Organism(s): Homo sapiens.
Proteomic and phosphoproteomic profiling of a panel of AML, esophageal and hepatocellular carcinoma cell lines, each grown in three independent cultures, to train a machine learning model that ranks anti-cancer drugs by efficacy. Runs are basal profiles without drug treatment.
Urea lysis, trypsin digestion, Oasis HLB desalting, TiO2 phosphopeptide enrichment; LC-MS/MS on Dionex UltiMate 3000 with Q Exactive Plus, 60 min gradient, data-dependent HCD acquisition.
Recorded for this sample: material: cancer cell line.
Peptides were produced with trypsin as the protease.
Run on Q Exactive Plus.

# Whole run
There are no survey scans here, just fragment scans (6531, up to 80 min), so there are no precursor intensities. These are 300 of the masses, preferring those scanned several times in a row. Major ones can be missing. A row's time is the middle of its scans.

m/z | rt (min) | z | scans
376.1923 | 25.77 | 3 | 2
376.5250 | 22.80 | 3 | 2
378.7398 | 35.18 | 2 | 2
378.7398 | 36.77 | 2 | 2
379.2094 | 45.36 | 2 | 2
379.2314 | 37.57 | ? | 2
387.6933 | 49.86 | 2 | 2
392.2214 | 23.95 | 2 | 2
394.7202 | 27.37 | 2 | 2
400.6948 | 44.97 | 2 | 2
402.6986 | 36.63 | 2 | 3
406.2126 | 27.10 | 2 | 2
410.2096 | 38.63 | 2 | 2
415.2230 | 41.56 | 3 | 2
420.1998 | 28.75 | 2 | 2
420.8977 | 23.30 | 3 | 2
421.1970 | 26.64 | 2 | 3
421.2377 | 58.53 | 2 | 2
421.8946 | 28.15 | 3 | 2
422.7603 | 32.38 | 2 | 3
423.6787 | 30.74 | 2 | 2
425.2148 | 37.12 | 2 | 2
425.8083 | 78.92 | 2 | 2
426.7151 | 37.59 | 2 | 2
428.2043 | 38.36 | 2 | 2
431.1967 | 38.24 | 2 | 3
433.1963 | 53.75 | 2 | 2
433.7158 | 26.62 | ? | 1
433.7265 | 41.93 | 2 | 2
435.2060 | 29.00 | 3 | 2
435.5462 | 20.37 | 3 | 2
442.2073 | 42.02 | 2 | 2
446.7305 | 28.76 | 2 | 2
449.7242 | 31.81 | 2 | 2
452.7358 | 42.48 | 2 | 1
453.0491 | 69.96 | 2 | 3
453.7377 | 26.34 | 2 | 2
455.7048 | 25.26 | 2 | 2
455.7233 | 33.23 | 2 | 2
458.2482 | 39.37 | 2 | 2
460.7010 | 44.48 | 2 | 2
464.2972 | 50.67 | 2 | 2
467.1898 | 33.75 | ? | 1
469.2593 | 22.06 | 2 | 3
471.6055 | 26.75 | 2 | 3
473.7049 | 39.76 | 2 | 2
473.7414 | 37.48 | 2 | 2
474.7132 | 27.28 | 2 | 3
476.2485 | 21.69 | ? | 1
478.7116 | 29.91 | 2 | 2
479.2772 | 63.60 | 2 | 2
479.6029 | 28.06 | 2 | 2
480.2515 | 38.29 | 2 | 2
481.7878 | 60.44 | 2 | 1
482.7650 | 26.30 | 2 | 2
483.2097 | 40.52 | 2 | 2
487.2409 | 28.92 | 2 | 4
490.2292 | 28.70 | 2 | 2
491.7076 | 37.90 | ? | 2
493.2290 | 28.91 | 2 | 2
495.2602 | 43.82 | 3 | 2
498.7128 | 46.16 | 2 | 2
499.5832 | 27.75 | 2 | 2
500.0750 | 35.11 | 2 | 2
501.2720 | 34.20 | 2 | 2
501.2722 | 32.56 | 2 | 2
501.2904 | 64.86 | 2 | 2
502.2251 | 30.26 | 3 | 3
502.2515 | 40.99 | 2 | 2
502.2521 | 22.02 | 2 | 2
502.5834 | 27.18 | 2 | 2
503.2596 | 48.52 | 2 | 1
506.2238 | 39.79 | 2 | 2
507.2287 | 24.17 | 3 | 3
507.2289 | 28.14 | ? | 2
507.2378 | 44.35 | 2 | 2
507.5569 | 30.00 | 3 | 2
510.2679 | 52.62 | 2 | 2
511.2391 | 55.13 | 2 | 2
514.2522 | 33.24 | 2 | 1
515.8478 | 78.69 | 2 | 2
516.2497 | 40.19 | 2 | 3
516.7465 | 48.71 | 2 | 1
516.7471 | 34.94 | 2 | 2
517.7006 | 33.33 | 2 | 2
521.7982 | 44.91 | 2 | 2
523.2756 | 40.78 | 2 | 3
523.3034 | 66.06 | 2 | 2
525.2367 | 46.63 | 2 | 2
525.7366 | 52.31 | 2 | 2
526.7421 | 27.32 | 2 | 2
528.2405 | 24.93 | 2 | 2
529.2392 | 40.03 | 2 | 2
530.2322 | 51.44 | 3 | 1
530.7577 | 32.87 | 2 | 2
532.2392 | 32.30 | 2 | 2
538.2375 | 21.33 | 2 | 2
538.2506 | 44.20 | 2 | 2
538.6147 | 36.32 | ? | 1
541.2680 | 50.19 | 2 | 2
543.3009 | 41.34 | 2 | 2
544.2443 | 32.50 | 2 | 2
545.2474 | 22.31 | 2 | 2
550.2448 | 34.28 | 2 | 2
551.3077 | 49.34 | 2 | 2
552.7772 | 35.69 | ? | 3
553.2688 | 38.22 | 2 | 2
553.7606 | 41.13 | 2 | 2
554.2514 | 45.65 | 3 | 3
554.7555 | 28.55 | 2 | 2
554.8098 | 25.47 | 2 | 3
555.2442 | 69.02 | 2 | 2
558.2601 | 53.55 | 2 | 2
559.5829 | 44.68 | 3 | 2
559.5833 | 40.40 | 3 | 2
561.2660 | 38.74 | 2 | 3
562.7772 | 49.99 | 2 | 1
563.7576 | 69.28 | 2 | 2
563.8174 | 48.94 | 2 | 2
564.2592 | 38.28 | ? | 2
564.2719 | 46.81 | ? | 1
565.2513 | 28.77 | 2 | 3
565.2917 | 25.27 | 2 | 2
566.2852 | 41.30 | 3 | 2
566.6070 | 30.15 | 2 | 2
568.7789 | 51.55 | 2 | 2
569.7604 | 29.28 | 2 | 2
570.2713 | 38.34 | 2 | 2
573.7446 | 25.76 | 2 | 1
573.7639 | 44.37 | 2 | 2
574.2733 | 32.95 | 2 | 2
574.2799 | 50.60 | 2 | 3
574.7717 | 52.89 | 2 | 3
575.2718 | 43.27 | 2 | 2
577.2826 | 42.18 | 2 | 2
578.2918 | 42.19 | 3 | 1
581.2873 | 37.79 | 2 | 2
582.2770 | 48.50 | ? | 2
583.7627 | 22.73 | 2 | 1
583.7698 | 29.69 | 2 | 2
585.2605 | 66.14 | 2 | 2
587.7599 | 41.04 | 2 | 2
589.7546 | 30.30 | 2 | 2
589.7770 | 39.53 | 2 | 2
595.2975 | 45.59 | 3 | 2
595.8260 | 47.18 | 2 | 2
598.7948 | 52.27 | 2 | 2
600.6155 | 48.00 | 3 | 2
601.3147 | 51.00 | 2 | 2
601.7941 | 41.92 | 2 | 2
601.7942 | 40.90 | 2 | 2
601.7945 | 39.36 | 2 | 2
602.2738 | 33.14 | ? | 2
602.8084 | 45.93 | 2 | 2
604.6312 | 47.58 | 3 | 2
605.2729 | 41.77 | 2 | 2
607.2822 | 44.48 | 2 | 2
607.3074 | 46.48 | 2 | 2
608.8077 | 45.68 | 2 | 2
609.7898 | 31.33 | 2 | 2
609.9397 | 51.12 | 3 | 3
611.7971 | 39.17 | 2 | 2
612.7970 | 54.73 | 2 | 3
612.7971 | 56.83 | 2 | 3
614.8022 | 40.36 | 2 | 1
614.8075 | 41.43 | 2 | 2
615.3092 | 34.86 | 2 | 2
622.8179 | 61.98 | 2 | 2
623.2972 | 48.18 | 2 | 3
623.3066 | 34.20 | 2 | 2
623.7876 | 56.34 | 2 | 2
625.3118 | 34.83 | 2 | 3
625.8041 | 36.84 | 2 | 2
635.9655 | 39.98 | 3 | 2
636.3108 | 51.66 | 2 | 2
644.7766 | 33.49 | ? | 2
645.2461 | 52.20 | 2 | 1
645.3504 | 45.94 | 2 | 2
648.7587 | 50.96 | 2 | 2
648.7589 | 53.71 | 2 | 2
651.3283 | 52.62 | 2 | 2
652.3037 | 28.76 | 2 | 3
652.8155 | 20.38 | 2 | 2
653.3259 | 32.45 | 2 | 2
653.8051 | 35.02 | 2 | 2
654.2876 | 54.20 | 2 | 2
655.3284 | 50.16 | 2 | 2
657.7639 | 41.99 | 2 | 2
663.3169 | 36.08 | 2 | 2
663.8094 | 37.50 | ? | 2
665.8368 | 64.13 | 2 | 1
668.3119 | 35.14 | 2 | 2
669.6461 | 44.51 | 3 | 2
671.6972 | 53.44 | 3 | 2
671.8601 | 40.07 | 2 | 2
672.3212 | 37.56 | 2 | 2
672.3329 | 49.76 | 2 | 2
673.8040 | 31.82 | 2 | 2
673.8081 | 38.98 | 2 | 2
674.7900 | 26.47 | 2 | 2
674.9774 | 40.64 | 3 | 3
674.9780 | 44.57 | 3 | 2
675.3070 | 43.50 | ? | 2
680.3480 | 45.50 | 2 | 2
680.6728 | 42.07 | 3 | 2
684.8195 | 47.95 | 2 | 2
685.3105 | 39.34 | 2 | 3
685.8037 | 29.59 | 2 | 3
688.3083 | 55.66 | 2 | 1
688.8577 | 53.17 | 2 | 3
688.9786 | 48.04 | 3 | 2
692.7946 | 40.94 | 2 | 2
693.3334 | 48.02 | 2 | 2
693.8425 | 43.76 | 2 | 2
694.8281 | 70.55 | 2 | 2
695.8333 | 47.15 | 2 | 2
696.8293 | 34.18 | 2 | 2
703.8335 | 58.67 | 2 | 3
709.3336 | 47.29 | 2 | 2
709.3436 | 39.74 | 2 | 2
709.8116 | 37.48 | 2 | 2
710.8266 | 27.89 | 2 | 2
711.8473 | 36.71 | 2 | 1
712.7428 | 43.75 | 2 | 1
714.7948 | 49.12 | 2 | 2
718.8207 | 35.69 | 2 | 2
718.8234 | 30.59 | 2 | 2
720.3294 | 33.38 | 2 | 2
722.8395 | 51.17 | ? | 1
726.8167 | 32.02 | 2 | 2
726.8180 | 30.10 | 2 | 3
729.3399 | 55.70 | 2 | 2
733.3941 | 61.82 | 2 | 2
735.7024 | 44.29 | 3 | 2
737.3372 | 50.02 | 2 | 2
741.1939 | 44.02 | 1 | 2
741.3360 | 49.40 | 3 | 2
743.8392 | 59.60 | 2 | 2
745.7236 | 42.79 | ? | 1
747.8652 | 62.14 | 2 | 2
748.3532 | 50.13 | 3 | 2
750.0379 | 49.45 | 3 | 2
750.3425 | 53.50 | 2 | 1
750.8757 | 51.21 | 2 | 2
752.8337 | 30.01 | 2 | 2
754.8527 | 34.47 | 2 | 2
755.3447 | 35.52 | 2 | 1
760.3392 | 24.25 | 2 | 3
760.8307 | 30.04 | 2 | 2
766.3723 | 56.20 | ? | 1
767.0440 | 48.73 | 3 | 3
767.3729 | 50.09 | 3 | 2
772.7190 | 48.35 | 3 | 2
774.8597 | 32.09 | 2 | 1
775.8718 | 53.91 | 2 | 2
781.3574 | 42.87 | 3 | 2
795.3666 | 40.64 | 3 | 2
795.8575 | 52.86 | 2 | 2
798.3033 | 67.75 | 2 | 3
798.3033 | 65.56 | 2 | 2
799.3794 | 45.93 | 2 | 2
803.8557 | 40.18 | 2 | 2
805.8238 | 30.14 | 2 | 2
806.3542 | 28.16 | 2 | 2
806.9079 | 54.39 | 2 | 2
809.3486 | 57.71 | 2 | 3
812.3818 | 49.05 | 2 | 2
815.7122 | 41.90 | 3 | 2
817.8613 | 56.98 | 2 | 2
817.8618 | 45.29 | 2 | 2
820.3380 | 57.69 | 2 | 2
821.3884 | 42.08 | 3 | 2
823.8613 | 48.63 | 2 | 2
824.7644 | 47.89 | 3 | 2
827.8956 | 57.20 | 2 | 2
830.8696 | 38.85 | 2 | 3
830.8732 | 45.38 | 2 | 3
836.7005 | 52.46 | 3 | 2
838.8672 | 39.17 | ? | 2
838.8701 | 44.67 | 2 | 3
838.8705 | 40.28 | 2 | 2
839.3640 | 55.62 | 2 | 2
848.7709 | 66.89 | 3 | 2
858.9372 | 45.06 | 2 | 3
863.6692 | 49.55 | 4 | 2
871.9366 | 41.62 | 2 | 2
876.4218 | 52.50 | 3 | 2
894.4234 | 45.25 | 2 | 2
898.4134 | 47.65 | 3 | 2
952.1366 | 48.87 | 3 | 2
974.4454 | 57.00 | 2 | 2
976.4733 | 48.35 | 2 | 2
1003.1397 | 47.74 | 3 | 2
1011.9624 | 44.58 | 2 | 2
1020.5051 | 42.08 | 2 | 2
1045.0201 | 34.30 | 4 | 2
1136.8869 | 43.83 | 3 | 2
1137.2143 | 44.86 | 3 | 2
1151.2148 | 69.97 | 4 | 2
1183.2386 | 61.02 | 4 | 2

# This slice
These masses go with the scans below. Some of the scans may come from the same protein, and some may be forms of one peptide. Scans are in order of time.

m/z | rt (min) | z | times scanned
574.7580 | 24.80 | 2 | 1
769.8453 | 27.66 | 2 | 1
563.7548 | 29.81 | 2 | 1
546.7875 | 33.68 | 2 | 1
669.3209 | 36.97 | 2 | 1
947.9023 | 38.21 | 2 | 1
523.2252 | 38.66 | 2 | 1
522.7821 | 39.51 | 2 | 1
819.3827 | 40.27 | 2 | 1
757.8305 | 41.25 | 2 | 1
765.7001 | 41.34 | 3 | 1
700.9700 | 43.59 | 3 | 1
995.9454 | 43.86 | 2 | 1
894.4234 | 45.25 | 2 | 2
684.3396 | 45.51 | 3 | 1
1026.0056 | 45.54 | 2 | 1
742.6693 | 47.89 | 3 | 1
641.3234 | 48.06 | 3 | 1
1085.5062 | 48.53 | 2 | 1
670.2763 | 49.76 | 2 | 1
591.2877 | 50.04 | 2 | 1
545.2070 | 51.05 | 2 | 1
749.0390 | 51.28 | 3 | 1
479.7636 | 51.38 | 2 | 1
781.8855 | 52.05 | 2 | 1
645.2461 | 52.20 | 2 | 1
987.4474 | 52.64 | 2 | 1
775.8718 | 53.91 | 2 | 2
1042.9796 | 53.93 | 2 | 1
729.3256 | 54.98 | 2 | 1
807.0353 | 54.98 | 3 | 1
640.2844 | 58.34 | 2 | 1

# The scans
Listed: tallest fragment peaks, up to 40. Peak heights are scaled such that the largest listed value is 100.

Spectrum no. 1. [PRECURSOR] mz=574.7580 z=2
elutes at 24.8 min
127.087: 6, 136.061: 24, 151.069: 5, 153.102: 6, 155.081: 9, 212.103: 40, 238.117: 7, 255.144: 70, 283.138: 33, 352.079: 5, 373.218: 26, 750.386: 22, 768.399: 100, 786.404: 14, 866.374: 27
Proposed sequence: GPGAPAASS(ph)PTR [moderate, 70%]; else GPGAPAAS(ph)SPTR [very weak, 20%]
The fragments leave the site open.
From: Beta/gamma crystallin domain-containing protein 2 (CRYBG2, Q8N1P7)
Peak annotations, assuming the first: 127.087 [a2] | 155.081 [b2] | 212.103 [b3] | 255.144 [a4] | 283.138 [b4] | 373.218 [y3] | 768.399 [y8-H3PO4] | 866.374 [y8]

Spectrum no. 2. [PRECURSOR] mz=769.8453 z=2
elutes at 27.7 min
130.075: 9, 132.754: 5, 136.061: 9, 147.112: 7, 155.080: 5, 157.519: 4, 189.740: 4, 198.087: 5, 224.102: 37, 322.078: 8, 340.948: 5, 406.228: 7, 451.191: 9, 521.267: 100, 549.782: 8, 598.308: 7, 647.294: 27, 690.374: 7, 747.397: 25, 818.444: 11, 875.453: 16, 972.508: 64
Proposed sequence: TGSPGS(ph)PGAGGVQSTAK [very strong, 98%]
From: Cytoplasmic dynein 1 light intermediate chain 2 (DYNC1LI2, O43237)
Peak annotations: 147.112 [y1] | 155.080 [internal PG] | 322.078 [internal PGS(ph)] | 406.228 [y4] | 521.267 [y12-H3PO4(2+)] | 549.782 [y13-H3PO4(2+)] | 598.308 [y14-H3PO4(2+)] | 647.294 [y14(2+)] | 690.374 [y7] | 747.397 [y8] | 875.453 [y10] | 972.508 [y11]

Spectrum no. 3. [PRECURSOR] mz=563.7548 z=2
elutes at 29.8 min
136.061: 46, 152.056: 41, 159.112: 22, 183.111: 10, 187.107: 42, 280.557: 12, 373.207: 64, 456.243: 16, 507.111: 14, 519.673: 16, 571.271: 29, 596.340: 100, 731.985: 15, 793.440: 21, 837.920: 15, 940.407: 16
Proposed sequence: VSGTLDT(ph)PEK [strong, 90%]
From: MKI67 FHA domain-interacting nucleolar phosphoprotein (NIFK, Q9BYG3)
Peak annotations: 159.112 [a2] | 187.107 [b2] | 373.207 [y3] | 456.243 [y4-H3PO4] | 571.271 [y5-H3PO4] | 940.407 [y8]

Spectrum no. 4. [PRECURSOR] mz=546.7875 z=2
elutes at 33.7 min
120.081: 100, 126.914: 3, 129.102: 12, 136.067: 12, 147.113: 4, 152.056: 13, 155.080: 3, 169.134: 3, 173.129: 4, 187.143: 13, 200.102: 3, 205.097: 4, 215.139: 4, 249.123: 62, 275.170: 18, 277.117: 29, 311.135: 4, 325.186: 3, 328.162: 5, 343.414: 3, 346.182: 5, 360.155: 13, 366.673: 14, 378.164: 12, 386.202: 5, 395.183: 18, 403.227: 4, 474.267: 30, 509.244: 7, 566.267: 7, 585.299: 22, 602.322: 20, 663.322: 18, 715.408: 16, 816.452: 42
Proposed sequence: FETLQAQAGK [very strong, 99%]
From: Keratin, type II cytoskeletal 7 (KRT7, P08729) (or a close relative)
Peak annotations: 120.081 [Imm-F] | 129.102 [y1-H2O] | 147.113 [y1] | 187.143 [internal TL-CO] | 200.102 [internal QA] | 215.139 [internal TL] | 249.123 [a2] | 275.170 [y3] | 277.117 [b2] | 328.162 [internal QAQ] | 360.155 [b3-H2O] | 378.164 [b3] | 386.202 [y4-NH3] | 403.227 [y4] | 474.267 [y5] | 585.299 [y6-NH3] | 602.322 [y6] | 715.408 [y7] | 816.452 [y8]

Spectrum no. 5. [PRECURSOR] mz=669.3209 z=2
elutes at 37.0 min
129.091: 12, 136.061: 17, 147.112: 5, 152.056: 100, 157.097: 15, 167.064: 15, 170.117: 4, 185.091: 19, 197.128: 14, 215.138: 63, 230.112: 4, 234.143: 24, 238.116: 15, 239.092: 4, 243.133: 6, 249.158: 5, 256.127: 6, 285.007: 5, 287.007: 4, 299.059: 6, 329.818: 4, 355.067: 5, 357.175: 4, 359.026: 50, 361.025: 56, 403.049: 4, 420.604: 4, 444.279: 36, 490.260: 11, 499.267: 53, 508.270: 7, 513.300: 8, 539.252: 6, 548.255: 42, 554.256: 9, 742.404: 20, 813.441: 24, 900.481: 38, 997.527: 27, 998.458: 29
Proposed sequence: EIPSATQS(ph)PISK [strong, 90%]; else EIPSAT(ph)QSPISK [very weak, 10%]
The fragments leave the site open.
From: Myb-binding protein 1A (MYBBP1A, Q9BQG0)
Peak annotations, assuming the first: 147.112 [y1] | 157.097 [internal PS-CO] | 185.091 [internal PS] | 215.138 [a2] | 230.112 [internal TQ] | 234.143 [y2] | 238.116 [internal PSA-H2O] | 243.133 [b2] | 256.127 [internal PSA] | 357.175 [internal PSAT] | 444.279 [y4] | 499.267 [y10-H3PO4(2+)] | 513.300 [y5-H3PO4] | 539.252 [y10-H2O(2+)] | 548.255 [y10(2+)] | 742.404 [y7-H3PO4] | 813.441 [y8-H3PO4] | 900.481 [y9-H3PO4] | 997.527 [y10-H3PO4] | 998.458 [y9]

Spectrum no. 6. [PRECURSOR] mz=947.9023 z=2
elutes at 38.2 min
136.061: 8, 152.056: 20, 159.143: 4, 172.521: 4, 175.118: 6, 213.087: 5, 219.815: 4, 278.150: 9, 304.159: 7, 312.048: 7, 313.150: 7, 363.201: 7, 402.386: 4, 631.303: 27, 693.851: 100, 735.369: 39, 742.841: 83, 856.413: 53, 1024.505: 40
Proposed sequence: TQT(ph)PPVS(ph)PAPQPTEER [weak, 55%]; else T(ph)QTPPVS(ph)PAPQPTEER [very weak, 35%]
The fragments leave the site open.
From: Src substrate cortactin (CTTN, Q14247)
Peak annotations, assuming the first: 175.118 [y1] | 213.087 [b2-NH3] | 304.159 [y2] | 313.150 [b3-H3PO4] | 631.303 [y5] | 693.851 [y13-H3PO4(2+)] | 742.841 [y13(2+)] | 856.413 [y7] | 1024.505 [y9]

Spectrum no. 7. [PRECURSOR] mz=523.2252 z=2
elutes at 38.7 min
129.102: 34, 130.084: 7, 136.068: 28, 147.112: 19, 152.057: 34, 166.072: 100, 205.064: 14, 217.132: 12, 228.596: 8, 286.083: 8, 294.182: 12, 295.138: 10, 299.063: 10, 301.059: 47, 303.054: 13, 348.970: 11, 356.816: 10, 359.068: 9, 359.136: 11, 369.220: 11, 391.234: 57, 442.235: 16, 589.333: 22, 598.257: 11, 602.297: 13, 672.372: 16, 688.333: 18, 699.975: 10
Proposed sequence: M(ox)GAT(ph)PTPFK [very strong, 99%]
From: Tight junction protein 2 (TJP2, Q9UDY2)
Peak annotations: 129.102 [y1-H2O] | 130.084 [y1-NH3] | 147.112 [y1] | 205.064 [b2] | 294.182 [y2] | 359.136 [b4-H3PO4] | 391.234 [y3] | 589.333 [y5] | 672.372 [y6-H3PO4]

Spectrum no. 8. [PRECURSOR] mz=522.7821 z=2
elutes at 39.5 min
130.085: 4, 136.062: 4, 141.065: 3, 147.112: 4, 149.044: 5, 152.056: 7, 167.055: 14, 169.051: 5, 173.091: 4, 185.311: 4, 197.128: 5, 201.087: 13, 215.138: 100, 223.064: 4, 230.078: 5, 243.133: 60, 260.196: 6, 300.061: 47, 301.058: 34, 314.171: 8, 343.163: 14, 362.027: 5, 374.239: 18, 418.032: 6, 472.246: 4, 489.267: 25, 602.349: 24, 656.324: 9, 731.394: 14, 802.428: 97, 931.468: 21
Proposed sequence: LQ(deam)AEIDNIK [very strong, 99%]
From: Keratin, type II cytoskeletal 7 (KRT7, P08729) (or a close relative)
Peak annotations: 130.085 [y1-NH3] | 147.112 [y1] | 173.091 [internal Q(deam)A-CO] | 201.087 [internal Q(deam)A] | 215.138 [a2] | 230.078 [internal DN] | 243.133 [b2] | 260.196 [y2] | 314.171 [b3] | 343.163 [internal IDN] | 374.239 [y3] | 489.267 [y4] | 602.349 [y5] | 731.394 [y6] | 802.428 [y7] | 931.468 [y8]

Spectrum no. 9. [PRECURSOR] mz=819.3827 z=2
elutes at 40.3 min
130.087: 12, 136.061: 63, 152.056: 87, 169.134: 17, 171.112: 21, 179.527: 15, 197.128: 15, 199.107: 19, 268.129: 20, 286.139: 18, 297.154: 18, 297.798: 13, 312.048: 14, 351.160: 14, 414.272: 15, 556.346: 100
Proposed sequence: TPSTPVAC(cam)ST(ph)PAQLK [very weak, 25%]; else TPSTPVAC(cam)S(ph)TPAQLK [very weak, 15%]; else TPST(ph)PVAC(cam)STPAQLK [very weak, 15%]
The fragments leave the site open.
From: ATPase family AAA domain-containing protein 2 (ATAD2, Q6PL18), if the peptide is right
Peak annotations, assuming the first: 130.087 [y1-NH3] | 169.134 [internal PV-CO] | 171.112 [a2] | 197.128 [internal PV] | 199.107 [b2] | 268.129 [b3-H2O] | 286.139 [b3] | 297.154 [internal PAQ] | 556.346 [y5]

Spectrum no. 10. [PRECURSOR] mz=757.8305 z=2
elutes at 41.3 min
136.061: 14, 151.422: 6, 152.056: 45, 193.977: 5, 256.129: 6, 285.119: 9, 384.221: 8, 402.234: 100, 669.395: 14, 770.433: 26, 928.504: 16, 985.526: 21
Proposed sequence: TNS(ph)M(ox)GSATGPLPGTK [weak, 60%]; else T(ph)NSM(ox)GSATGPLPGTK [very weak, 30%]
The fragments leave the site open.
From: Zinc finger protein 609 (ZNF609, O15014)
Peak annotations, assuming the first: 256.129 [internal TGP] | 285.119 [b3-H3PO4] | 384.221 [y4-H2O] | 402.234 [y4] | 669.395 [y7] | 770.433 [y8] | 928.504 [y10] | 985.526 [y11]

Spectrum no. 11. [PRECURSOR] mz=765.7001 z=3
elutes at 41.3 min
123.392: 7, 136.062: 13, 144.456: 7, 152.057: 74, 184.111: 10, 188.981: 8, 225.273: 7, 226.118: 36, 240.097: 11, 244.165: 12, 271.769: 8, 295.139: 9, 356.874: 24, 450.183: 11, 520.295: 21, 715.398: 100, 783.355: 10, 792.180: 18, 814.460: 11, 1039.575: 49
Proposed sequence: STSVSSQAAQAAS(ph)PQVPATTTPK [very weak, 15%]; else S(ph)TSVSSQAAQAASPQVPATTTPK [very weak, 10%]; else STSVS(ph)SQAAQAASPQVPATTTPK [very weak, 10%]; else STS(ph)VSSQAAQAASPQVPATTTPK [very weak, 5%]
The fragments leave the site open.
From: Dystonin (DST, Q03001), if the peptide is right
Peak annotations, assuming the first: 226.118 [internal PQ] | 244.165 [y2] | 520.295 [y10(2+)] | 715.398 [y7] | 814.460 [y8] | 1039.575 [y10]

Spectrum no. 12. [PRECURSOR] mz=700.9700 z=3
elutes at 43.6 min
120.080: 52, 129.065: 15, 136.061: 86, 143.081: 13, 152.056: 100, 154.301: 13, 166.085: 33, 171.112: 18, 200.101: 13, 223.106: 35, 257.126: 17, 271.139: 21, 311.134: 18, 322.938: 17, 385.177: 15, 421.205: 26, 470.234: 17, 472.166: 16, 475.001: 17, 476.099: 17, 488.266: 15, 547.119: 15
Proposed sequence: AAQQAASSSGQGQQAQT(ph)PTGF [weak, 50%]; else AAQQAASS(ph)SGQGQQAQTPTGF [very weak, 15%]; else AAQQAASSS(ph)GQGQQAQTPTGF [very weak, 15%]; else AAQQAAS(ph)SSGQGQQAQTPTGF [very weak, 10%]
The fragments leave the site open.
From: Isoform 3 of Casein kinase I isoform alpha (CSNK1A1, P48729-3)
Peak annotations, assuming the first: 120.080 [Imm-F] | 143.081 [b2] | 166.085 [y1] | 223.106 [y2] | 271.139 [b3] | 421.205 [y4] | 470.234 [b5]

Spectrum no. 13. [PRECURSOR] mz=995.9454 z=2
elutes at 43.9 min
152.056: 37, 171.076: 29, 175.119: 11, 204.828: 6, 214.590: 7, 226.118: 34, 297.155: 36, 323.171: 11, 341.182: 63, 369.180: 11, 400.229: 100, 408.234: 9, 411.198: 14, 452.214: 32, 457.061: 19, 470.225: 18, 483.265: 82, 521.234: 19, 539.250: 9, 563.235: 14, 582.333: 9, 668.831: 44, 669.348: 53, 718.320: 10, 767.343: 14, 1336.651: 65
Proposed sequence: (pyro)-QGSITSPQANEQSVT(ph)PQR [strong, 90%]
From: Serine/arginine repetitive matrix protein 2 (SRRM2, Q9UQ35)
Peak annotations: 175.119 [y1] | 226.118 [internal PQ] | 297.155 [internal PQA] | 341.182 [a4] | 369.180 [b4] | 400.229 [y3] | 411.198 [internal PQAN] | 452.214 [b5-H2O] | 470.225 [b5] | 483.265 [y4-H3PO4] | 539.250 [b6-H2O] | 563.235 [y4-H2O] | 582.333 [y5-H3PO4] | 668.831 [y12-H3PO4(2+)] | 767.343 [y6] | 1336.651 [y12-H3PO4]

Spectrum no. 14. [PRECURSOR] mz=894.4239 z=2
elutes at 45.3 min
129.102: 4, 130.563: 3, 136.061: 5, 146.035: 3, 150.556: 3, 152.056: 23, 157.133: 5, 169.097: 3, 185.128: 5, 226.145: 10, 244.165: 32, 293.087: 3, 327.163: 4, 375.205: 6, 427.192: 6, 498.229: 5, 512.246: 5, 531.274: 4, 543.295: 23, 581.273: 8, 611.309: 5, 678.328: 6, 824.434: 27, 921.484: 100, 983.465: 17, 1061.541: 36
Proposed sequence: ALSGGGSVAS(ph)PPPSPAMPK [strong, 90%]
From: GRB10-interacting GYF protein 1 (GIGYF1, O75420)
Peak annotations: 129.102 [y1-H2O] | 157.133 [a2] | 169.097 [internal PA] | 185.128 [b2] | 244.165 [y2] | 375.205 [y3] | 512.246 [b7-H2O] | 531.274 [y11-H3PO4(2+)] | 543.295 [y5] | 581.273 [internal PPSPAM] | 611.309 [b8-H2O] | 824.434 [y8] | 921.484 [y9] | 1061.541 [y11-H3PO4]

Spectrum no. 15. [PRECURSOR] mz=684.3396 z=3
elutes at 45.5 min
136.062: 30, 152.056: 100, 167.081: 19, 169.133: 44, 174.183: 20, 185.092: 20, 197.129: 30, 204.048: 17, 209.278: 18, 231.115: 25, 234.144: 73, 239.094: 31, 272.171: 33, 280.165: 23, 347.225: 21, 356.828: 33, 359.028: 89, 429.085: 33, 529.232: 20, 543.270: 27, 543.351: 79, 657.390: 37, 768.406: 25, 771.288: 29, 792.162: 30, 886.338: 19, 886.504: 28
Proposed sequence: ASPVTTS(ph)PTAATTQNPVLSK [very weak, 30%]; else AS(ph)PVTTSPTAATTQNPVLSK [very weak, 25%]; else ASPVTTSPTAAT(ph)TQNPVLSK [very weak, 15%]; else ASPVTTSPT(ph)AATTQNPVLSK [very weak, 5%]
The fragments leave the site open.
From: Ligand-dependent corepressor (LCOR, Q96JN0), if the peptide is right
Peak annotations, assuming the first: 234.144 [y2] | 347.225 [y3] | 543.351 [y5] | 657.390 [y6] | 886.504 [y8]

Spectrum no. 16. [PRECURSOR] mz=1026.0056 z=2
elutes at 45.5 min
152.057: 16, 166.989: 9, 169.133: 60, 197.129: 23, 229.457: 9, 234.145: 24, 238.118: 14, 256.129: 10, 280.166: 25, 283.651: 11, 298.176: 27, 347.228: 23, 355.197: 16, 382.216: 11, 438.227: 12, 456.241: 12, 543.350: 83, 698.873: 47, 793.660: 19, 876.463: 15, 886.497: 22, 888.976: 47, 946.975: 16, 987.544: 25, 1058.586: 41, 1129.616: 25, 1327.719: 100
Proposed sequence: ASPVTTS(ph)PTAATTQNPVLSK [strong, 95%]
From: Ligand-dependent corepressor (LCOR, Q96JN0)
Peak annotations: 169.133 [internal PV-CO] | 197.129 [internal PV] | 234.145 [y2] | 238.118 [b3-H2O] | 256.129 [b3] | 280.166 [internal PVT-H2O] | 298.176 [internal PVT] | 347.228 [y3] | 355.197 [b4] | 456.241 [b5] | 543.350 [y5] | 698.873 [y14-H3PO4(2+)] | 886.497 [y8] | 946.975 [y18(2+)] | 987.544 [y9] | 1058.586 [y10] | 1129.616 [y11] | 1327.719 [y13]

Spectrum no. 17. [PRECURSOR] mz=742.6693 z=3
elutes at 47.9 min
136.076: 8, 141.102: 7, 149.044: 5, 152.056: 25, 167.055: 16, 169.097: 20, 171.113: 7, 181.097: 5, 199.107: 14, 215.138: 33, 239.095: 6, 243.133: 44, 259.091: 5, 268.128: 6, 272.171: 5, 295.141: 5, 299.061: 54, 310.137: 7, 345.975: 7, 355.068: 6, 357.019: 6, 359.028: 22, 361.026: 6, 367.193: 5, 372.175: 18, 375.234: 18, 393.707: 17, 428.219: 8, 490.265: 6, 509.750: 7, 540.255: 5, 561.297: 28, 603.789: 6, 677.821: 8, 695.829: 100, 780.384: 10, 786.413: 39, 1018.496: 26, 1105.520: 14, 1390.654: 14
Proposed sequence: LEEPTPAPSTSYS(ph)PQADSLR [very strong, 99%]
From: Tight junction protein 1 (TJP1, Q07157)
Peak annotations: 136.076 [Imm-Y] | 141.102 [internal PA-CO] | 169.097 [internal PA] | 171.113 [internal PT-CO] | 181.097 [internal PT-H2O] | 199.107 [internal PT] | 215.138 [a2] | 243.133 [b2] | 259.091 [internal EE] | 367.193 [internal PTPA] | 372.175 [b3] | 375.234 [y3] | 393.707 [y7(2+)] | 428.219 [y8-H3PO4(2+)] | 490.265 [y4] | 509.750 [y9-H3PO4(2+)] | 561.297 [y5] | 603.789 [y11-H3PO4(2+)] | 695.829 [y13-H3PO4(2+)] | 786.413 [y7] | 1018.496 [y9-H3PO4] | 1105.520 [y10-H3PO4] | 1390.654 [y13-H3PO4]

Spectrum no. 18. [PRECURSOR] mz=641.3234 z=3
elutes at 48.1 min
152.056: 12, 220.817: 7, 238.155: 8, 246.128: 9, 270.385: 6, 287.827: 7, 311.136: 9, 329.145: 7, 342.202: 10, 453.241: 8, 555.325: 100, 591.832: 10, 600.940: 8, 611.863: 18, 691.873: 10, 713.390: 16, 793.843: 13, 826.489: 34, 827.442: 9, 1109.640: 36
Proposed sequence: S(ph)ASTLC(cam)LPSVGAARPQVK [weak, 40%]; else SAS(ph)TLC(cam)LPSVGAARPQVK [very weak, 35%]; else SAST(ph)LC(cam)LPSVGAARPQVK [very weak, 15%]
The fragments leave the site open.
From: Rhophilin-2 (RHPN2, Q8IUC4) (or a close relative)
Peak annotations, assuming the first: 329.145 [b4-H3PO4] | 555.325 [y11(2+)] | 611.863 [y12(2+)] | 691.873 [y13(2+)] | 826.489 [y8] | 1109.640 [y11]

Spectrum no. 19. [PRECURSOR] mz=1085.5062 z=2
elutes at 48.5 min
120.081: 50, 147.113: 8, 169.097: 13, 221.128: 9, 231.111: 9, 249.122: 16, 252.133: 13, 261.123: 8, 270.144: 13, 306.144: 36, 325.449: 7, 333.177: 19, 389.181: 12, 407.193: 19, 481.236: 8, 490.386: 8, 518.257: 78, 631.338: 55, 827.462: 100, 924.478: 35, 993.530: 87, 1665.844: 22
Proposed sequence: SAFTPATATGSSPS(ph)PVLGQGEK [strong, 85%]
From: Intersectin-1 (ITSN1, Q15811)
Peak annotations: 120.081 [Imm-F] | 147.113 [y1] | 169.097 [internal PA] | 221.128 [internal FT-CO] | 231.111 [internal FT-H2O] | 249.122 [internal FT] | 252.133 [internal TPA-H2O] | 270.144 [internal TPA] | 306.144 [b3] | 333.177 [y3] | 389.181 [b4-H2O] | 407.193 [b4] | 518.257 [y5] | 631.338 [y6] | 827.462 [y8] | 993.530 [y10-H3PO4] | 1665.844 [y18-H3PO4]

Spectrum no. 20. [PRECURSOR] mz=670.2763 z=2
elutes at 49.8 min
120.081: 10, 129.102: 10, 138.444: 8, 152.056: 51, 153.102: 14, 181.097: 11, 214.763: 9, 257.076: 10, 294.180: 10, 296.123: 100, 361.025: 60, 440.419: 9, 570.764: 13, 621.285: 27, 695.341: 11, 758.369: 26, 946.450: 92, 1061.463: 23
Proposed sequence: T(ph)PDSTFSETFK [strong, 90%]
From: Grainyhead-like protein 1 homolog (GRHL1, Q9NZI5)
Peak annotations: 120.081 [Imm-F] | 129.102 [y1-H2O] | 181.097 [b2-H3PO4] | 294.180 [y2] | 296.123 [b3-H3PO4] | 570.764 [y10-H2O(2+)] | 621.285 [precursor-H3PO4(2+)] | 758.369 [y6] | 946.450 [y8] | 1061.463 [y9]

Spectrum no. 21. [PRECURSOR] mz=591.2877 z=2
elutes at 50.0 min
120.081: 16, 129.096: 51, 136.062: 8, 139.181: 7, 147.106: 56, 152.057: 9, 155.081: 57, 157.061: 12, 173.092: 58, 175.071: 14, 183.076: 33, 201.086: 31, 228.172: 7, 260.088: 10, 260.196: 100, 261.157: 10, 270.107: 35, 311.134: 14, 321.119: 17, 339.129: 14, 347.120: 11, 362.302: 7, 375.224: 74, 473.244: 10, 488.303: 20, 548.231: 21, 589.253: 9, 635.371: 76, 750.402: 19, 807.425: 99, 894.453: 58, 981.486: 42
Proposed sequence: EASSGDFLDLK [very strong, 99%]
From: Jupiter microtubule associated homolog 1 (JPT1, Q9UK76)
Peak annotations: 120.081 [Imm-F] | 157.061 [internal SS-H2O] | 173.092 [a2] | 175.071 [internal SS] | 183.076 [b2-H2O] | 201.086 [b2] | 260.088 [internal SGD] | 260.196 [y2] | 261.157 [internal FL] | 270.107 [b3-H2O] | 347.120 [internal SSGD] | 375.224 [y3] | 488.303 [y4] | 635.371 [y5] | 750.402 [y6] | 807.425 [y7] | 894.453 [y8] | 981.486 [y9]

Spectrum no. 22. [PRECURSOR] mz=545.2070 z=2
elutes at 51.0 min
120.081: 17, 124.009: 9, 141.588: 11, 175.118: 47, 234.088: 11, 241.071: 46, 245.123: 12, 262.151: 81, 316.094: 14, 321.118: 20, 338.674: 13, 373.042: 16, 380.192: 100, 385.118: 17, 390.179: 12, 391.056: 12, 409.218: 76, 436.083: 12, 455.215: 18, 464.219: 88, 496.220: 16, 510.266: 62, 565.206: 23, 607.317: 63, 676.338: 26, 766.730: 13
Proposed sequence: (pyro)-QGM(ox)S(ph)PTFSR [very strong, 99%]
From: Actin-binding LIM protein 3 (ABLIM3, O94929)
Peak annotations: 120.081 [Imm-F] | 175.118 [y1] | 245.123 [y2-NH3] | 262.151 [y2] | 316.094 [b3] | 338.674 [y6-H3PO4(2+)] | 385.118 [b4-H3PO4] | 409.218 [y3] | 496.220 [precursor-H3PO4(2+)] | 510.266 [y4] | 607.317 [y5] | 676.338 [y6-H3PO4]

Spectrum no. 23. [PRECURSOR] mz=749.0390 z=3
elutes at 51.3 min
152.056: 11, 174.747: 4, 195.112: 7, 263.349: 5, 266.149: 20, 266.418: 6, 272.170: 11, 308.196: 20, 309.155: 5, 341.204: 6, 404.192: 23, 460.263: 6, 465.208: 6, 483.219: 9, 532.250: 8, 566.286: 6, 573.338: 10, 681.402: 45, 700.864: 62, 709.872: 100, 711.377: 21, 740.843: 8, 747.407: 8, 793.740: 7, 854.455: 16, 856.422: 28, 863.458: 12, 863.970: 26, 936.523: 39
Proposed sequence: SSPPAPPLPPGSGS(ph)PGTPQALPR [very weak, 35%]; else SS(ph)PPAPPLPPGSGSPGTPQALPR [very weak, 15%]; else SSPPAPPLPPGS(ph)GSPGTPQALPR [very weak, 5%]
The fragments leave the site open.
From: SH3 domain-binding protein 1 (SH3BP1, Q9Y3L3), if the peptide is right
Peak annotations, assuming the first: 266.149 [internal PPA] | 272.170 [y2] | 308.196 [internal PPL] | 341.204 [y6(2+)] | 573.338 [internal PPAPPL] | 681.402 [y6] | 700.864 [y15-H3PO4(2+)] | 740.843 [y15-H2O(2+)] | 747.407 [b8] | 854.455 [y18-H3PO4(2+)] | 936.523 [y9]

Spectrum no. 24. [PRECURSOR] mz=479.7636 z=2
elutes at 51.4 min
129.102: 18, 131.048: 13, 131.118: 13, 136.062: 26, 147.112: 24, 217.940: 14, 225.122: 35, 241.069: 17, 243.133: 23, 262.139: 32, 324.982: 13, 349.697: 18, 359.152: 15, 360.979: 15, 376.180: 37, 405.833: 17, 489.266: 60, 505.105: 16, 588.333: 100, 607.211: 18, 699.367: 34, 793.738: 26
Proposed sequence: (ac)-SLQVLNDK [very strong, 99%]
From: Transforming acidic coiled-coil-containing protein 3 (TACC3, Q9Y6A5)
Peak annotations: 129.102 [y1-H2O] | 147.112 [y1] | 225.122 [b2-H2O] | 243.133 [b2] | 262.139 [y2] | 349.697 [y6-H2O(2+)] | 359.152 [y3-NH3] | 376.180 [y3] | 489.266 [y4] | 588.333 [y5] | 699.367 [y6-NH3]

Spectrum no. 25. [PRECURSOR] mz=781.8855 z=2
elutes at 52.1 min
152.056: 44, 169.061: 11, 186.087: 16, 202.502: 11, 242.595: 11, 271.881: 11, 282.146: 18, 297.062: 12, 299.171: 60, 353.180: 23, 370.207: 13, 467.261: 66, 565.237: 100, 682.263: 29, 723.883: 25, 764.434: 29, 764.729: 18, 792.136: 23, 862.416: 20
Proposed sequence: QGIAVMTPTVPGS(ph)PK [strong, 90%]
From: SH3 and multiple ankyrin repeat domains protein 2 (SHANK2, Q9UPX8)
Peak annotations: 169.061 [b2-NH3] | 186.087 [b2] | 282.146 [b3-NH3] | 299.171 [b3] | 353.180 [b4-NH3] | 370.207 [b4] | 467.261 [y5-H3PO4] | 565.237 [y5] | 764.434 [y8-H3PO4]

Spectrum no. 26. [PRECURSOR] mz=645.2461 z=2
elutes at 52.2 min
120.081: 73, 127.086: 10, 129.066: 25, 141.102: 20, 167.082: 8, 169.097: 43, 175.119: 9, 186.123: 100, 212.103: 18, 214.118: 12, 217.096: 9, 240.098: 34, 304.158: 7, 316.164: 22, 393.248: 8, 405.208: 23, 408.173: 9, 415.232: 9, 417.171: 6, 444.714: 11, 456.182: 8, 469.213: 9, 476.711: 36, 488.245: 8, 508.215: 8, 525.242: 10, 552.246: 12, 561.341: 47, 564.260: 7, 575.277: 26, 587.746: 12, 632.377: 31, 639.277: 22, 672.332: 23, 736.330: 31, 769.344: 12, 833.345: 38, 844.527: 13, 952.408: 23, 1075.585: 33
Proposed sequence: (pyro)-QQFS(ph)PSM(ox)TER [very strong, 99%]
From: E3 ubiquitin-protein ligase DTX3L (DTX3L, Q8TDB6)
Peak annotations: 120.081 [Imm-F] | 175.119 [y1] | 212.103 [a2] | 240.098 [b2] | 304.158 [y2] | 405.208 [y3] | 456.182 [b4-H3PO4] | 476.711 [y8-H3PO4(2+)] | 488.245 [y4-CH4SO] | 552.246 [y4] | 575.277 [y5-CH4SO] | 639.277 [y5] | 672.332 [y6-CH4SO] | 736.330 [y6] | 952.408 [y8-H3PO4]

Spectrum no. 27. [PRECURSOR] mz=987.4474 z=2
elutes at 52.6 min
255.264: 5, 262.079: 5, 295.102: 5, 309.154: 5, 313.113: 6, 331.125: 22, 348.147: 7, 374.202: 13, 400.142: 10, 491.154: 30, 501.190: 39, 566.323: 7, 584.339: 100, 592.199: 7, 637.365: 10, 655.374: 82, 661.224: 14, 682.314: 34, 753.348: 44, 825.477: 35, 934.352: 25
Proposed sequence: (ac)-SSNC(cam)TSTTAVAVAPLSAS(ph)K [weak, 45%]; else (ac)-SSNC(cam)TSTTAVAVAPLS(ph)ASK [weak, 40%]
The fragments leave the site open.
From: Phosphatidylinositol 5-phosphate 4-kinase type-2 beta (PIP4K2B, P78356)
Peak annotations, assuming the first: 313.113 [b3-H2O] | 331.125 [b3] | 374.202 [y4-H3PO4] | 491.154 [b4] | 584.339 [y6-H3PO4] | 592.199 [b5] | 655.374 [y7-H3PO4] | 661.224 [b6-H2O] | 682.314 [y6] | 753.348 [y7] | 825.477 [y9-H3PO4] | 934.352 [b9-H2O]

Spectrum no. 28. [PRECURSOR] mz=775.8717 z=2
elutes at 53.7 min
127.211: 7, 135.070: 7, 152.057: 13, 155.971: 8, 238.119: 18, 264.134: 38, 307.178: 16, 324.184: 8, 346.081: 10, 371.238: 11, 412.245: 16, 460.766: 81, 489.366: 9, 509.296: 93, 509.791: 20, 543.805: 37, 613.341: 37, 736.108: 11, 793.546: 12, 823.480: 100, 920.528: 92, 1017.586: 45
Proposed sequence: (pyro)-QSPAS(ph)PPPLGGGAPVR [strong, 85%]; else (pyro)-QS(ph)PASPPPLGGGAPVR [very weak, 5%]
The fragments leave the site open.
From: Protein scribble homolog (SCRIB, Q14160)
Peak annotations, assuming the first: 371.238 [y3] | 412.245 [y9(2+)] | 460.766 [y10(2+)] | 509.296 [y11(2+)] | 543.805 [y12-H3PO4(2+)] | 613.341 [y7] | 823.480 [y9] | 920.528 [y10] | 1017.586 [y11]

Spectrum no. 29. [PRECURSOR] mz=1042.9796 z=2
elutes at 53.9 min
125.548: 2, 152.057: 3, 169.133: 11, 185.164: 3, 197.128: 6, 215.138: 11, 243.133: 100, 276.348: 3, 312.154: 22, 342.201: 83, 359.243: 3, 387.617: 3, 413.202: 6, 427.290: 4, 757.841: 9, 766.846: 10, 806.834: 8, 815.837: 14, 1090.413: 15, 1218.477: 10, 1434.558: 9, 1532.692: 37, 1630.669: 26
Proposed sequence: IEVLPVDTGAGGYSGNSGS(ph)PK [weak, 60%]; else IEVLPVDTGAGGYSGNS(ph)GSPK [very weak, 15%]; else IEVLPVDTGAGGYS(ph)GNSGSPK [very weak, 15%]
The fragments leave the site open.
From: USP6 N-terminal-like protein (USP6NL, Q92738)
Peak annotations, assuming the first: 169.133 [internal PV-CO] | 197.128 [internal PV] | 215.138 [a2] | 243.133 [b2] | 312.154 [internal PVD] | 342.201 [b3] | 413.202 [internal PVDT] | 766.846 [y17-H3PO4(2+)] | 806.834 [y17-H2O(2+)] | 815.837 [y17(2+)] | 1090.413 [y11] | 1218.477 [y13] | 1434.558 [y15] | 1532.692 [y17-H3PO4] | 1630.669 [y17]

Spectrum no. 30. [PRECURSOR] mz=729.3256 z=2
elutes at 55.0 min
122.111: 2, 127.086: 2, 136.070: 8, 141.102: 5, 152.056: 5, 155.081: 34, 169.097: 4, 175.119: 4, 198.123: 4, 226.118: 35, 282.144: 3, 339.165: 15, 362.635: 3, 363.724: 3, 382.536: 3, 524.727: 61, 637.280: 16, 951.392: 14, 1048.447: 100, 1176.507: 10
Proposed sequence: (ac)-AAPGAPAEY(ph)GYIR [moderate, 65%]; else (ac)-AAPGAPAEYGY(ph)IR [very weak, 30%]
The fragments leave the site open.
From: Plakophilin-2 (PKP2, Q99959)
Peak annotations, assuming the first: 127.086 [internal PG-CO] | 141.102 [internal AP-CO] | 155.081 [internal PG] | 169.097 [internal AP] | 175.119 [y1] | 226.118 [internal APG] | 282.144 [b3] | 339.165 [b4] | 524.727 [y8(2+)] | 637.280 [y11(2+)] | 951.392 [y7] | 1048.447 [y8] | 1176.507 [y10]

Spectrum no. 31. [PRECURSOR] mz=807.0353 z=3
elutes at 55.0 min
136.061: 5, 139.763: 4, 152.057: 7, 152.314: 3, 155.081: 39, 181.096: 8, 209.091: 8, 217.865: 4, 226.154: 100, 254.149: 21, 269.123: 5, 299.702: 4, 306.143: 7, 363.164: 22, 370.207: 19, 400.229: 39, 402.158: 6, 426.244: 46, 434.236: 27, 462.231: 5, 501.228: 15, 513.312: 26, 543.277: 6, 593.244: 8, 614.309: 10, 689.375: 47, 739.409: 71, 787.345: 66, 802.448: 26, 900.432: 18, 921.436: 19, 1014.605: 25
Proposed sequence: (pyro)-QPPGVPNGPSSPTNES(ph)APELPQR [weak, 45%]; else (pyro)-QPPGVPNGPSS(ph)PTNESAPELPQR [very weak, 30%]; else (pyro)-QPPGVPNGPS(ph)SPTNESAPELPQR [very weak, 10%]; else (pyro)-QPPGVPNGPSSPT(ph)NESAPELPQR [very weak, 5%]
The fragments leave the site open.
From: WAS/WASL-interacting protein family member 2 (WIPF2, Q8TF74)
Peak annotations, assuming the first: 181.096 [a2] | 209.091 [b2] | 254.149 [internal PGV] | 269.123 [internal PNG] | 306.143 [b3] | 363.164 [b4] | 370.207 [y6(2+)] | 400.229 [y3] | 434.236 [a5] | 462.231 [b5] | 513.312 [y4] | 739.409 [y6]

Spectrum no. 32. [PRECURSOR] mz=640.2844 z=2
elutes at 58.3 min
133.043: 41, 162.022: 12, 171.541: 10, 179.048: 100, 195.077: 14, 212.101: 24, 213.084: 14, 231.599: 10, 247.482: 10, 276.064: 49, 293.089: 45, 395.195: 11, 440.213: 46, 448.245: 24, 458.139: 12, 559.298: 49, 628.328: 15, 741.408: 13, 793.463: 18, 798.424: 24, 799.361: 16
Proposed sequence: unidentified

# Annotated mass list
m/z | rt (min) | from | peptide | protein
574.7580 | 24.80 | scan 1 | GPGAPAASS(ph)PTR (site uncertain) | CRYBG2
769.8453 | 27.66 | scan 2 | TGSPGS(ph)PGAGGVQSTAK | DYNC1LI2
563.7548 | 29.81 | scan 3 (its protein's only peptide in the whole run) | VSGTLDT(ph)PEK | NIFK (rests on one peptide)
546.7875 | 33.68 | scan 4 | FETLQAQAGK | KRT7 (or a close relative)
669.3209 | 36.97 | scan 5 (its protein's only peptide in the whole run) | EIPSATQS(ph)PISK (site uncertain) | MYBBP1A (rests on one peptide)
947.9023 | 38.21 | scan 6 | TQT(ph)PPVS(ph)PAPQPTEER (site uncertain) | CTTN
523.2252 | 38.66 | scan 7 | M(ox)GAT(ph)PTPFK | TJP2
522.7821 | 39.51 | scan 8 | LQ(deam)AEIDNIK | KRT7 (or a close relative)
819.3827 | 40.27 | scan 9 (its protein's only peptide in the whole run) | TPSTPVAC(cam)ST(ph)PAQLK (only a guess) | ATAD2, if the peptide is right (rests on one peptide)
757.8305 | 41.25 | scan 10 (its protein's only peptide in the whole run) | TNS(ph)M(ox)GSATGPLPGTK (site uncertain) | ZNF609 (rests on one peptide)
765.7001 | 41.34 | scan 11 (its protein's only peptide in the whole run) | STSVSSQAAQAAS(ph)PQVPATTTPK (only a guess) | DST, if the peptide is right (rests on one peptide)
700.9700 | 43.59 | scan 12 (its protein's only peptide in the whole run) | AAQQAASSSGQGQQAQT(ph)PTGF (site uncertain) | CSNK1A1 (rests on one peptide)
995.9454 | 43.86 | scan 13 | (pyro)-QGSITSPQANEQSVT(ph)PQR | SRRM2
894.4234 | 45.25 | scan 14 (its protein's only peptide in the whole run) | ALSGGGSVAS(ph)PPPSPAMPK | GIGYF1 (rests on one peptide)
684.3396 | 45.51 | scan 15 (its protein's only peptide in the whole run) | ASPVTTS(ph)PTAATTQNPVLSK (only a guess) | LCOR, if the peptide is right (rests on one peptide)
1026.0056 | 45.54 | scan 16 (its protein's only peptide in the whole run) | ASPVTTS(ph)PTAATTQNPVLSK | LCOR (rests on one peptide)
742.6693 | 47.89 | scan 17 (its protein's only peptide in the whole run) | LEEPTPAPSTSYS(ph)PQADSLR | TJP1 (rests on one peptide)
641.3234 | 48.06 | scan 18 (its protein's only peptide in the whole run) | S(ph)ASTLC(cam)LPSVGAARPQVK (site uncertain) | RHPN2 (or a close relative) (rests on one peptide)
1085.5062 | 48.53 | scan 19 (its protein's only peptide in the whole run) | SAFTPATATGSSPS(ph)PVLGQGEK | ITSN1 (rests on one peptide)
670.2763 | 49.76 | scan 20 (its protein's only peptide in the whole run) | T(ph)PDSTFSETFK | GRHL1 (rests on one peptide)
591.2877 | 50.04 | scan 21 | EASSGDFLDLK | JPT1
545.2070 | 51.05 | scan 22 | (pyro)-QGM(ox)S(ph)PTFSR | ABLIM3
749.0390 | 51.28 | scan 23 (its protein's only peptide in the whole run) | SSPPAPPLPPGSGS(ph)PGTPQALPR (only a guess) | SH3BP1, if the peptide is right (rests on one peptide)
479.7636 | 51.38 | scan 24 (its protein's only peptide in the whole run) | (ac)-SLQVLNDK | TACC3 (rests on one peptide)
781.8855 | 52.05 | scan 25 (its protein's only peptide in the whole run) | QGIAVMTPTVPGS(ph)PK | SHANK2 (rests on one peptide)
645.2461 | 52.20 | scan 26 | (pyro)-QQFS(ph)PSM(ox)TER | DTX3L
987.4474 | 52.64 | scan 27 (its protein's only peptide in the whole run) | (ac)-SSNC(cam)TSTTAVAVAPLSAS(ph)K (site uncertain) | PIP4K2B (rests on one peptide)
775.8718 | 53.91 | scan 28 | (pyro)-QSPAS(ph)PPPLGGGAPVR (site uncertain) | SCRIB
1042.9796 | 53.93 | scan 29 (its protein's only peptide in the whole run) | IEVLPVDTGAGGYSGNSGS(ph)PK (site uncertain) | USP6NL (rests on one peptide)
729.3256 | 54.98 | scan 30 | (ac)-AAPGAPAEY(ph)GYIR (site uncertain) | PKP2
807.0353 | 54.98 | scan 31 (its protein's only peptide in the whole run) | (pyro)-QPPGVPNGPSSPTNES(ph)APELPQR (site uncertain) | WIPF2 (rests on one peptide)
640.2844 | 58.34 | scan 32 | no label | -

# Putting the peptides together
- Scans 4 and 8: 2 peptides of Keratin, type II cytoskeletal 7 (KRT7, P08729). These scans cover residues 287-296 and 318-326 of its 469 residues.